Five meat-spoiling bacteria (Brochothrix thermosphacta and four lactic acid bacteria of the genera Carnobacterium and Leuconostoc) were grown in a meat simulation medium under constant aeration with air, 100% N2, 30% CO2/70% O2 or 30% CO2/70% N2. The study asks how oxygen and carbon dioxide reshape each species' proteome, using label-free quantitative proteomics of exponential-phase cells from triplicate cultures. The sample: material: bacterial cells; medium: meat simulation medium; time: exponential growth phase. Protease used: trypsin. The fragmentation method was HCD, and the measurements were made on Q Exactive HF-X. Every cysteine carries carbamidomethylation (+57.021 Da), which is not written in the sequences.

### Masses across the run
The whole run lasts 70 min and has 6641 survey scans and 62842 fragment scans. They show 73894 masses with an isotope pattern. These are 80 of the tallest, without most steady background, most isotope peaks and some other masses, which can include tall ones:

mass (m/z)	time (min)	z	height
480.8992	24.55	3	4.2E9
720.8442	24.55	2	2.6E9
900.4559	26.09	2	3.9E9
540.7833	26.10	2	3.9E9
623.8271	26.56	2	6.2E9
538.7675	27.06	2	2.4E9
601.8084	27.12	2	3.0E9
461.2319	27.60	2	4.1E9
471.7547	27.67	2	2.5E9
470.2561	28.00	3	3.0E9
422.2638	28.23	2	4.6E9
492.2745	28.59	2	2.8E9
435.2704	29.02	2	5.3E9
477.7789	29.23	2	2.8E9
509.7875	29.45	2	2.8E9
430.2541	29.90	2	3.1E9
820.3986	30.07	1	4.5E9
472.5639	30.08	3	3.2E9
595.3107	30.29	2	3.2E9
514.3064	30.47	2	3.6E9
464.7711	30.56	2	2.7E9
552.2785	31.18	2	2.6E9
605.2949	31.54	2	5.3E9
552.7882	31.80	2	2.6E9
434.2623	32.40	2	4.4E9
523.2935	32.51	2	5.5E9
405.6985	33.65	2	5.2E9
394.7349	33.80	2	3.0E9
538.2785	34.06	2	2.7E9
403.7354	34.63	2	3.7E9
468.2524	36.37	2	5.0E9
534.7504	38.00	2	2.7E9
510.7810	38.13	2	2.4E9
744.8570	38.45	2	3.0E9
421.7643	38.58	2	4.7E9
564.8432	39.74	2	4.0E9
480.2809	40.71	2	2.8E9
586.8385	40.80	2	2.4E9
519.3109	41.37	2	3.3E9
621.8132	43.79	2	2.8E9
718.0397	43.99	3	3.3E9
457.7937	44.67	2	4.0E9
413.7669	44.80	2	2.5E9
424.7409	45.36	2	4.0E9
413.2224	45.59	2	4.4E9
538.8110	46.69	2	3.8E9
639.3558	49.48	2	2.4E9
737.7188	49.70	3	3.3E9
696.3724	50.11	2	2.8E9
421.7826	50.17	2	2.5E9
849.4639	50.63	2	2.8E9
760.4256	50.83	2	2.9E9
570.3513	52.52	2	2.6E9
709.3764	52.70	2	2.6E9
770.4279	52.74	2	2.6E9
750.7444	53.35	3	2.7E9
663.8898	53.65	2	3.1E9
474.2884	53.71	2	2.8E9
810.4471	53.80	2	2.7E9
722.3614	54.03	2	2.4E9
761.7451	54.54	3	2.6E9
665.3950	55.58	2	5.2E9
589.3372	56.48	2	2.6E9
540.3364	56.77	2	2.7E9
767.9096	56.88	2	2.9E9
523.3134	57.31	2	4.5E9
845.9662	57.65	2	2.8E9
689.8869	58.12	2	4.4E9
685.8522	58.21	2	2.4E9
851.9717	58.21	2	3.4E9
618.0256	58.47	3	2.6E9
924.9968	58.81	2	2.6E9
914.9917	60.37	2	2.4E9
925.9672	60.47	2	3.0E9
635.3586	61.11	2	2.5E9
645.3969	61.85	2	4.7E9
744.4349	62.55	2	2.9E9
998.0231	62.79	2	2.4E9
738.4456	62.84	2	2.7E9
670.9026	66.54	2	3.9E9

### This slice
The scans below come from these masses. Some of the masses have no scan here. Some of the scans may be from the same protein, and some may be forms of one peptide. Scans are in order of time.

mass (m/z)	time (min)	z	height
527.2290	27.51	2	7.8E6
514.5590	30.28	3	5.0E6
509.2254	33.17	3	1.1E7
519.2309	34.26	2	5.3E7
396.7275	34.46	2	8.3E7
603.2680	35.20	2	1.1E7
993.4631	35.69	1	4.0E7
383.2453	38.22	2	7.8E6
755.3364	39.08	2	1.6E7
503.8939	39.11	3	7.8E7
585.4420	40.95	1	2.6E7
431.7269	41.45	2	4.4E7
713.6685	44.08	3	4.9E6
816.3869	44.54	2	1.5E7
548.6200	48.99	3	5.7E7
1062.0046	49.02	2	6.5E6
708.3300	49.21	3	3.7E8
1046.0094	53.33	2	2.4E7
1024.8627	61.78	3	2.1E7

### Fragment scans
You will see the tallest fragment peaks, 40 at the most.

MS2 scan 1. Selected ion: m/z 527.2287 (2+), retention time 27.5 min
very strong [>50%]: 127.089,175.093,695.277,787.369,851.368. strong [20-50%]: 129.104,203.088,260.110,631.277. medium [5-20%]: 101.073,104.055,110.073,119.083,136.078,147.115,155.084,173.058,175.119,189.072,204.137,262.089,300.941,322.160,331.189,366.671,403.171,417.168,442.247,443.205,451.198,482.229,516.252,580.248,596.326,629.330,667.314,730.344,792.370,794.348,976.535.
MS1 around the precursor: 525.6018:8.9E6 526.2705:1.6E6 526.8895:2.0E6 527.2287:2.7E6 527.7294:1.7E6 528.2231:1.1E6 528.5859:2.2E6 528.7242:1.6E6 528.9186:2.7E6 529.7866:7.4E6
Identified fragments: 175.093 = a2, 787.369 = y7-CH4SO, 851.368 = y7, 695.277 = y5, 203.088 = b2, 631.277 = y5-CH4SO, 260.110 = b3, 580.248 = y4, 104.055 = immonium M, 516.252 = y4-CH4SO, 794.348 = y6, 322.160 = y2, 189.072 = int. MG, 403.171 = int. MGVD, 730.344 = y6-CH4SO
Putative IDs:
#1 AMGVDEEM[Oxidation]R (prob. 0.99)
Protein: GTPase Obg (obgE, A0AAW9JWZ7)

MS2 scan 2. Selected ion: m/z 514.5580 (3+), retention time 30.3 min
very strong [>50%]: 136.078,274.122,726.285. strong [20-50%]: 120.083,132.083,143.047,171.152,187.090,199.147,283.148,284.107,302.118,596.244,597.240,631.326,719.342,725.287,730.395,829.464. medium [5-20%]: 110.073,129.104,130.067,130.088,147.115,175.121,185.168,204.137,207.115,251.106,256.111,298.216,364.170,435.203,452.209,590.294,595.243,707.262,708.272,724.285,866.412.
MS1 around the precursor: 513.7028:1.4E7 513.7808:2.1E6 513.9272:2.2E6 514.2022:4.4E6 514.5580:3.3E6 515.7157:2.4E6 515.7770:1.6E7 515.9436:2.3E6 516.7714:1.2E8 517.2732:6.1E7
Identified fragments: 120.083 = immonium F, 175.121 = y1, 110.073 = immonium H, 452.209 = y7 2+
Putative IDs:
#1 M[Oxidation]TNFEHDESIM[Oxidation]R (prob. 0.60)
#2 another sequence or form (prob. 0.40)
Protein: GTPase Obg (obgE, A0AAW9JWZ7), if the peptide is right

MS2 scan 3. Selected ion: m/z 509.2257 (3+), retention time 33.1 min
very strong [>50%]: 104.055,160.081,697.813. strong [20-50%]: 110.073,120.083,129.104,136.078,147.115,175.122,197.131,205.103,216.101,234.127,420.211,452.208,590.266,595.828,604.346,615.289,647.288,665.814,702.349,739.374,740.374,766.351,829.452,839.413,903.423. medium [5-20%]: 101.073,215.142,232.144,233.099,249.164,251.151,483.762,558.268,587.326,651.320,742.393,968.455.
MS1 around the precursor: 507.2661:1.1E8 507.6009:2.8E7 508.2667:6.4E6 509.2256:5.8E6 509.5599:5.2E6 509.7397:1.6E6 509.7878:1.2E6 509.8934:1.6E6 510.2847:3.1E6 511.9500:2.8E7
Identified fragments: 104.055 = immonium M, 697.813 = y11 2+, 665.814 = y11-CH4SO 2+, 205.103 = a2, 110.073 = immonium H, 452.208 = y7 2+, 647.288 = y10 2+, 615.289 = y10-CH4SO 2+, 590.266 = y9 2+, 766.351 = y6, 839.413 = y7-CH4SO, 175.122 = y1, 702.349 = y6-CH4SO, 420.211 = y7-CH4SO 2+, 120.083 = immonium F, 233.099 = b2, 587.326 = y5-CH4SO, 558.268 = y9-CH4SO 2+, 651.320 = y5, 968.455 = y8-CH4SO
Putative IDs:
#1 MTNFEHDESIM[Oxidation]R (prob. 0.99)
Protein: GTPase Obg (obgE, A0AAW9JWZ7)

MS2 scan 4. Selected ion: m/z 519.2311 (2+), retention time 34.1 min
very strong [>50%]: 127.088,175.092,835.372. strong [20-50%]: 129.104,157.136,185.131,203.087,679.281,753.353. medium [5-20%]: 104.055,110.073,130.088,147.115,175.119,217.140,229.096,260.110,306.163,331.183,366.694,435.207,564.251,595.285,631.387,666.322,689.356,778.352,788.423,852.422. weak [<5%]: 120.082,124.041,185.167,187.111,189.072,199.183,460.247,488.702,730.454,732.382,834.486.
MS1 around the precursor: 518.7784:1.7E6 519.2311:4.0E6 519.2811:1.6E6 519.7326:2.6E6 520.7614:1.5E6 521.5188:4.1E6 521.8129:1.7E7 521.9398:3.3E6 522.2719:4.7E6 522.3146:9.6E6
Against scan 1, the neutral mass is about 16.00 Da lighter. Recurring here: that scan's b2 and b3. Shifted by that mass: scan 1's y2 to 306.163, y4 to 564.251, y5 to 679.281, y6 to 778.352, y7 to 835.372.
Identified fragments: 835.372 = y7, 175.092 = a2, 679.281 = y5, 203.087 = b2, 260.110 = b3, 564.251 = y4, 306.163 = y2, 104.055 = immonium M, 175.119 = y1, 778.352 = y6, 435.207 = y3, 189.072 = int. MG
Putative IDs:
#1 AMGVDEEMR (prob. 0.99)
Protein: GTPase Obg (obgE, A0AAW9JWZ7)
Probable second peptide in the scan: ALVSAAEM[Oxidation]TK [z=2] - 147.115 = y1, 185.131 = b2, 595.285 = y5, 666.322 = y6, 753.353 = y7, 852.422 = y8

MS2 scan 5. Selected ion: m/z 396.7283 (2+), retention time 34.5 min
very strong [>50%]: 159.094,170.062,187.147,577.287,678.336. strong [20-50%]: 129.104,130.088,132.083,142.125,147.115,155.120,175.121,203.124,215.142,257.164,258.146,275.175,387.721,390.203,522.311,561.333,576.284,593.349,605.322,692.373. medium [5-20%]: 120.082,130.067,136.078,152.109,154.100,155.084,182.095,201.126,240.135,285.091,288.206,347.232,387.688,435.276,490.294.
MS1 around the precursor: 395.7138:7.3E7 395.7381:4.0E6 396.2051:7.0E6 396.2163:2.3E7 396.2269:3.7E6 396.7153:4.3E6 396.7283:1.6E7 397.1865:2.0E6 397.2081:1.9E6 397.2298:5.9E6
Identified fragments: 593.349 = y5, 387.721 = parent-H2O 2+, 522.311 = y4, 175.121 = y1, 435.276 = y3, 120.082 = immonium F, 288.206 = y2, 182.095 = b2-H2O
Putative IDs:
#1 QAASFIR (prob. 0.95)
Protein: Purine nucleoside phosphorylase (RAK27_09320, A0AAW9K623)

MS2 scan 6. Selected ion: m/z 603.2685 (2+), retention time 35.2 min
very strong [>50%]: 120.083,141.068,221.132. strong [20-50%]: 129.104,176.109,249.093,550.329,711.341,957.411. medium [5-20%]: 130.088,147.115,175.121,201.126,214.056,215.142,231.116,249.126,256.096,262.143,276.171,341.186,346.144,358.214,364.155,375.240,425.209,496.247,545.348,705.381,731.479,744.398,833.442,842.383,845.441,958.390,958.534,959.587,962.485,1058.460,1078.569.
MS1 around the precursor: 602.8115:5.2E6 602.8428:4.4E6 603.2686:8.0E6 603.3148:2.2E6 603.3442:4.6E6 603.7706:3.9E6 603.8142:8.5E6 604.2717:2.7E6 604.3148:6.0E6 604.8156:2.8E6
Identified fragments: 120.083 = immonium F, 221.132 = a2, 957.411 = y8, 711.341 = y6, 129.104 = y1-H2O, 1058.460 = y9, 249.126 = b2, 147.115 = y1, 842.383 = y7, 364.155 = b3, 425.209 = y3, 496.247 = y4, 346.144 = b3-H2O, 262.143 = y2, 130.088 = y1-NH3, 231.116 = b2-H2O
Putative IDs:
#1 FTDMSQAYDK (prob. 0.99)
Protein: Purine nucleoside phosphorylase (RAK27_09320, A0AAW9K623)
Probable second peptide in the scan: ELEQCGIVTR [z=2] - 175.121 = y1, 276.171 = y2, 375.240 = y3, 545.348 = y5, 705.381 = y6, 833.442 = y7, 962.485 = y8

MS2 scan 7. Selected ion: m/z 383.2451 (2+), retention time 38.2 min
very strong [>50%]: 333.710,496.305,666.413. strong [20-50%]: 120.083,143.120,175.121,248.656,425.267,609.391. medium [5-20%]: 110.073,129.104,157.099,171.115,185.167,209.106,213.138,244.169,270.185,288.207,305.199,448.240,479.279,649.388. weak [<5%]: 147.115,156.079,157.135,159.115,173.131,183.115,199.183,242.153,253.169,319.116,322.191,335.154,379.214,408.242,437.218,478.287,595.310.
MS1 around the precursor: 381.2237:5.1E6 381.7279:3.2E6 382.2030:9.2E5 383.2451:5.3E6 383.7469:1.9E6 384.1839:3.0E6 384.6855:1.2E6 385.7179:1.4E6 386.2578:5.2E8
Identified fragments: 496.305 = y4, 425.267 = y3, 175.121 = y1, 248.656 = y4 2+, 143.120 = a2, 288.207 = y2, 270.185 = b3, 171.115 = b2, 110.073 = immonium H, 209.106 = int. AH, 479.279 = y4-NH3, 322.191 = int. AHL, 408.242 = y3-NH3, 478.287 = b5
Putative IDs:
#1 GLVAHLR (prob. 0.99)
Protein: Transcription antiterminator (RAK27_03210, A0AAW9JMM2)

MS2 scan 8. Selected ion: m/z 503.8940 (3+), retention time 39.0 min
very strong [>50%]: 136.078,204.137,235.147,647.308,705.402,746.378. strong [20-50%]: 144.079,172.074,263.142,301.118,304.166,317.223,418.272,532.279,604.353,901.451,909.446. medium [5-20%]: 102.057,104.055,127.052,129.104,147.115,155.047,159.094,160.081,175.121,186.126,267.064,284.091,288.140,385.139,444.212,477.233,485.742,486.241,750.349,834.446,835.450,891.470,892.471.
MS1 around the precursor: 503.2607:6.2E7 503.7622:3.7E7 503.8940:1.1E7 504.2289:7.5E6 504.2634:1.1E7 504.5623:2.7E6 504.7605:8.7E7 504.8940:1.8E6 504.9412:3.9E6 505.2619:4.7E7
Against scan 3, the neutral mass is about 16.00 Da lighter. Shared peaks include scan 3's y1. Shifted by that mass, divided by the ion's charge: scan 3's y6 to 750.349, y7 2+ to 444.212.
Identified fragments: 104.055 = immonium M, 175.121 = y1, 444.212 = y7 2+, 750.349 = y6
Putative IDs:
#1 MTNFEHDESIMR (prob. 0.90)
Protein: GTPase Obg (obgE, A0AAW9JWZ7)

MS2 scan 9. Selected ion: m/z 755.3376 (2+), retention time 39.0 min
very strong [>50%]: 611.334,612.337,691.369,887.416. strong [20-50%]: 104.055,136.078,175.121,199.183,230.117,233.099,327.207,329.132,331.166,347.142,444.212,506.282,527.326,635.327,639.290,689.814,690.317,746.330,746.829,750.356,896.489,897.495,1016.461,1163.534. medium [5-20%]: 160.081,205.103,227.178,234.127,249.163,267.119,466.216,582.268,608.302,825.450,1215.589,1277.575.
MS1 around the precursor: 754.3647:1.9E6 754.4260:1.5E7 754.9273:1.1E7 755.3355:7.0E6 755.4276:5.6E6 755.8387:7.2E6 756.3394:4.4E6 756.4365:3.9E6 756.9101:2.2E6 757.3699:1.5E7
The same neutral mass as scan 8, in a different charge state and at about the same time. Shared peaks include scan 8's y1, y6 and y7 2+.
Identified fragments: 887.416 = y7, 1016.461 = y8, 750.356 = y6, 639.290 = y10 2+, 175.121 = y1, 690.317 = y11 2+ 13C, 347.142 = b3, 689.814 = y11 2+, 746.829 = parent-NH3 2+, 635.327 = y5, 746.330 = parent-H2O 2+, 444.212 = y7 2+, 329.132 = b3-H2O, 104.055 = immonium M, 1163.534 = y9, 506.282 = y4, 233.099 = b2, 205.103 = a2, 582.268 = y9 2+, 1277.575 = y10
Putative IDs:
#1 MTNFEHDESIMR (prob. 0.99)
Protein: GTPase Obg (obgE, A0AAW9JWZ7)

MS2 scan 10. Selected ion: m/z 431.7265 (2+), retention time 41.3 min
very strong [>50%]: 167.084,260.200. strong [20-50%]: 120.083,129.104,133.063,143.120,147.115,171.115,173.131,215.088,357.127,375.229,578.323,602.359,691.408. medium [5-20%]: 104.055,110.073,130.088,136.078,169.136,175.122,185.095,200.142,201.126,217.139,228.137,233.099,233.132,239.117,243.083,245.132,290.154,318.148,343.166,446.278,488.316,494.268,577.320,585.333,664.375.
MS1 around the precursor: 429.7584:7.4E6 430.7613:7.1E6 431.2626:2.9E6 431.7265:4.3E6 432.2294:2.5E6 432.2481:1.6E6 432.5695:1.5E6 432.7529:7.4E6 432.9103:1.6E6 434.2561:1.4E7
Identified fragments: 260.200 = y2, 147.115 = y1, 602.359 = y5, 357.127 = b3-H2O, 129.104 = y1-H2O, 375.229 = y3, 585.333 = y5-NH3, 130.088 = y1-NH3, 233.099 = a2, 488.316 = y4, 243.083 = b2-H2O, 343.166 = int. NLD, 104.055 = immonium M
Putative IDs:
#1 EMNLDLK (prob. 0.99)
Protein: Purine nucleoside phosphorylase (RAK27_09320, A0AAW9K623)

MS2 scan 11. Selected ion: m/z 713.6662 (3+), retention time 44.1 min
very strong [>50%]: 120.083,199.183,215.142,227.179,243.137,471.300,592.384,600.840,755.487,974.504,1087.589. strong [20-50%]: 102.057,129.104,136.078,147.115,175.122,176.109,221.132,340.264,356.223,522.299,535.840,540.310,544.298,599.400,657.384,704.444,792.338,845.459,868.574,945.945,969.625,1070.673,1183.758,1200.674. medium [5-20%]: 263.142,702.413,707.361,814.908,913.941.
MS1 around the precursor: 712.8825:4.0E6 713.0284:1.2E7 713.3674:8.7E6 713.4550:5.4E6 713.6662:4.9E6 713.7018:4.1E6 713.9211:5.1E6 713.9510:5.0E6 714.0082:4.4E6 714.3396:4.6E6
Identified fragments: 120.083 = immonium F, 221.132 = a2, 175.122 = y1, 945.945 = y15 2+, 136.078 = immonium Y, 814.908 = y13 2+, 707.361 = y11 2+
Putative IDs:
#1 FTDM[Oxidation]SQAYDKEYQEIVR (prob. 0.90)
Protein: Purine nucleoside phosphorylase (RAK27_09320, A0AAW9K623)

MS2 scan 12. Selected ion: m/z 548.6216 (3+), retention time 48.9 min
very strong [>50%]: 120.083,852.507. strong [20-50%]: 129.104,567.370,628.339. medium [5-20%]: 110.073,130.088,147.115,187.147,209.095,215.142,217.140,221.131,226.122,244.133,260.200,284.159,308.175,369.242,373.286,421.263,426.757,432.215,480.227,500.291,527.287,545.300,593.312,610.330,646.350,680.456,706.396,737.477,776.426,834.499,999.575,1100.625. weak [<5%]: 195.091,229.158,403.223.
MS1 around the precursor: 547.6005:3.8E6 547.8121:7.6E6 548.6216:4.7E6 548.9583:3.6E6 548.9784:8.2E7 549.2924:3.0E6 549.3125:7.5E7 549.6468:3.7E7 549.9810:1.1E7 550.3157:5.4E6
Identified fragments: 147.115 = y1, 308.175 = y5-NH3 2+, 130.088 = y1-NH3, 776.426 = y7
Putative IDs:
#1 DPDAAWVLSGDKLEK (prob. 0.60)
#2 another sequence or form (prob. 0.40)
Protein: GTPase Obg (obgE, A0AAW9JWZ7), if the peptide is right

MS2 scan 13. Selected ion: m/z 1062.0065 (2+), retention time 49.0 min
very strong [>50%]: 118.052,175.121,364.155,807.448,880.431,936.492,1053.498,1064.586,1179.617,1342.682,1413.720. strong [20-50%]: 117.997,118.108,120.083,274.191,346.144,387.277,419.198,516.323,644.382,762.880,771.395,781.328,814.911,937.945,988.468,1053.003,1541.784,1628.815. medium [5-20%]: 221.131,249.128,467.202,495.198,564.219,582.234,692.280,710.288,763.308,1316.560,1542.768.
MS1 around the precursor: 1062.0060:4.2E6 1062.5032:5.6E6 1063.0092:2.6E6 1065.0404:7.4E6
Relative to scan 11, the neutral mass is about 15.98 Da lighter. The peaks in common include scan 11's y1 and y13 2+. Moved by the same mass, divided by the ion's charge: that scan's y15 2+ to 937.945.
Identified fragments: 1342.682 = y10, 364.155 = b3, 1053.498 = parent-NH3 2+, 1064.586 = y8, 1179.617 = y9, 1413.720 = y11, 880.431 = y14 2+, 175.121 = y1, 936.492 = y7, 807.448 = y6, 814.911 = y13 2+, 1053.003 = parent-H2O 2+, 937.945 = y15 2+, 387.277 = y3, 120.083 = immonium F, 346.144 = b3-H2O, 781.328 = b7, 1628.815 = y13, 644.382 = y5, 274.191 = y2, 516.323 = y4, 1541.784 = y12, 988.468 = y16 2+, 771.395 = y12 2+, 762.880 = y12-NH3 2+, 1316.560 = b11, 710.288 = b6, 582.234 = b5, 495.198 = b4, 249.128 = b2, 467.202 = a4, 221.131 = a2, 692.280 = b6-H2O, 564.219 = b5-H2O
Putative IDs:
#1 FTDMSQAYDKEYQEIVR (prob. 0.99)
Protein: Purine nucleoside phosphorylase (RAK27_09320, A0AAW9K623)

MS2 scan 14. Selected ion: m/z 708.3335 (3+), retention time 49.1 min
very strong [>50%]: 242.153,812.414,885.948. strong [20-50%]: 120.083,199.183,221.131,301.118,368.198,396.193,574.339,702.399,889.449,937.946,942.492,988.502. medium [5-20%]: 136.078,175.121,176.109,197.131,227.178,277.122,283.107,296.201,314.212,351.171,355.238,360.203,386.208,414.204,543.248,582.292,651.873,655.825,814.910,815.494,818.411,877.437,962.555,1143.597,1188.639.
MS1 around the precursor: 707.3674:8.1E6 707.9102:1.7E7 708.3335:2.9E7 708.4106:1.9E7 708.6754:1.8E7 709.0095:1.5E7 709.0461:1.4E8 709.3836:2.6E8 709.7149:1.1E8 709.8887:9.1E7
The same neutral mass as scan 13, in a different charge state and at about the same time. Recurring here: that scan's y1, y13 2+ and y15 2+.
Identified fragments: 120.083 = immonium F, 937.946 = y15 2+, 221.131 = a2, 814.910 = y13 2+, 136.078 = immonium Y, 175.121 = y1
Putative IDs:
#1 FTDMSQAYDKEYQEIVR (prob. 0.60)
#2 another sequence or form (prob. 0.40)
Protein: Purine nucleoside phosphorylase (RAK27_09320, A0AAW9K623), if the peptide is right

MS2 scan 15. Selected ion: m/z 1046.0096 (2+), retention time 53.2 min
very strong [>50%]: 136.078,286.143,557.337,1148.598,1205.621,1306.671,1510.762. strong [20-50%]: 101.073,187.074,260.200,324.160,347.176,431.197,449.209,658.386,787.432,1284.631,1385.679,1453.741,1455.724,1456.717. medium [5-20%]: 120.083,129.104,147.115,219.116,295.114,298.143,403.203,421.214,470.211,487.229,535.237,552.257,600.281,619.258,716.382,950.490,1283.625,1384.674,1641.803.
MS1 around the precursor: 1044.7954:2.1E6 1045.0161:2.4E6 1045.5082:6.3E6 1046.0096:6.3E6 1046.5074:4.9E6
Identified fragments: 557.337 = y5, 1205.621 = y11, 1306.671 = y12, 286.143 = b3, 1510.762 = y14, 1148.598 = y10, 136.078 = immonium Y, 658.386 = y6, 431.197 = b4-H2O, 187.074 = b2, 449.209 = b4, 260.200 = y2, 1453.741 = y13, 787.432 = y7, 147.115 = y1, 421.214 = a4, 619.258 = b6-H2O, 1641.803 = y15, 129.104 = y1-H2O, 298.143 = int. PAE, 120.083 = immonium F, 295.114 = int. YM, 950.490 = y8, 403.203 = int. FTGP
Putative IDs:
#1 EGVYMGFTGPTYETPAEIK at M+1 (prob. 0.99)
Protein: Purine nucleoside phosphorylase (RAK27_09320, A0AAW9K623)

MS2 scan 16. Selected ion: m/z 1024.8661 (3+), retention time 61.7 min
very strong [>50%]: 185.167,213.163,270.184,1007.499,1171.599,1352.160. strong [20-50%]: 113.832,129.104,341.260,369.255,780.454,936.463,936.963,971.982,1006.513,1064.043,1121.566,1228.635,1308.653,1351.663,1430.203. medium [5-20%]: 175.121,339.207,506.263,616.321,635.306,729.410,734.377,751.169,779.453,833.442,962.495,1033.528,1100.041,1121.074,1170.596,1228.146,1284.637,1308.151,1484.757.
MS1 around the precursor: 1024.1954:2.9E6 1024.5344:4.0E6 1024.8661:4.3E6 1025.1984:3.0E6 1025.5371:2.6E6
Identified fragments: 270.184 = b3, 1352.160 = y25 2+ 13C, 1007.499 = y19 2+, 185.167 = a2, 1171.599 = y22 2+, 213.163 = b2, 971.982 = y18 2+, 341.260 = a4, 936.963 = y17 2+ 13C, 1121.566 = y21 2+ 13C, 1351.663 = y25 2+, 936.463 = y17 2+, 1308.653 = y24 2+ 13C, 369.255 = b4, 1064.043 = y20 2+, 175.121 = y1, 734.377 = y6, 635.306 = y5, 1033.528 = y9, 1121.074 = y21 2+, 1284.637 = y11, 962.495 = y8, 506.263 = y4, 616.321 = b6, 1170.596 = y10, 729.410 = b7, 1484.757 = y13, 833.442 = y7, 1308.151 = y24 2+
Putative IDs:
#1 VIGVSCITNLAAGMQASLNHAEVVETTER at M+2 (prob. 0.99)
Protein: Purine nucleoside phosphorylase (RAK27_09320, A0AAW9K623)

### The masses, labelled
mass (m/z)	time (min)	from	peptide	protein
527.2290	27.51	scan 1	AMGVDEEM[Oxidation]R	obgE
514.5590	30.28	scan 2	M[Oxidation]TNFEHDESIM[Oxidation]R (uncertain)	obgE, if the peptide is right
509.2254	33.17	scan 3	MTNFEHDESIM[Oxidation]R	obgE
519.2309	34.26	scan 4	AMGVDEEMR	obgE
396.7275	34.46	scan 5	QAASFIR	Purine nucleoside phosphorylase (A0AAW9K623)
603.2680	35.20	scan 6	FTDMSQAYDK	Purine nucleoside phosphorylase (A0AAW9K623)
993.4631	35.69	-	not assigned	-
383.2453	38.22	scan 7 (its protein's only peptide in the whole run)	GLVAHLR	Transcription antiterminator (A0AAW9JMM2) (rests on one peptide)
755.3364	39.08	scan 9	MTNFEHDESIMR	obgE
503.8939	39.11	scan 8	MTNFEHDESIMR	obgE
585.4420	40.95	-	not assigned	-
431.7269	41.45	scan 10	EMNLDLK	Purine nucleoside phosphorylase (A0AAW9K623)
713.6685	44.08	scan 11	FTDM[Oxidation]SQAYDKEYQEIVR	Purine nucleoside phosphorylase (A0AAW9K623)
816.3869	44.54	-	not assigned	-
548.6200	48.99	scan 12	DPDAAWVLSGDKLEK (uncertain)	obgE, if the peptide is right
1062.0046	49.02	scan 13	FTDMSQAYDKEYQEIVR	Purine nucleoside phosphorylase (A0AAW9K623)
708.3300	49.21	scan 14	FTDMSQAYDKEYQEIVR (uncertain)	Purine nucleoside phosphorylase (A0AAW9K623), if the peptide is right
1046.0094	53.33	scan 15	EGVYMGFTGPTYETPAEIK at M+1	Purine nucleoside phosphorylase (A0AAW9K623)
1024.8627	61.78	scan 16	VIGVSCITNLAAGMQASLNHAEVVETTER at M+2	Purine nucleoside phosphorylase (A0AAW9K623)

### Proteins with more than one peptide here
- Scans 1, 3, 4, 8 and 9: 2 peptides of GTPase Obg (obgE, A0AAW9JWZ7). These scans cover residues 388-399 and 406-414 of its 435 residues. Scans 2 and 12 may belong here too.
- Scans 5, 6, 10, 11, 13, 15 and 16: 6 peptides of Purine nucleoside phosphorylase (RAK27_09320, A0AAW9K623). These scans cover residues 10-16, 154-170, 175-200 and 228-256 of its 272 residues. Scan 14 may belong here too.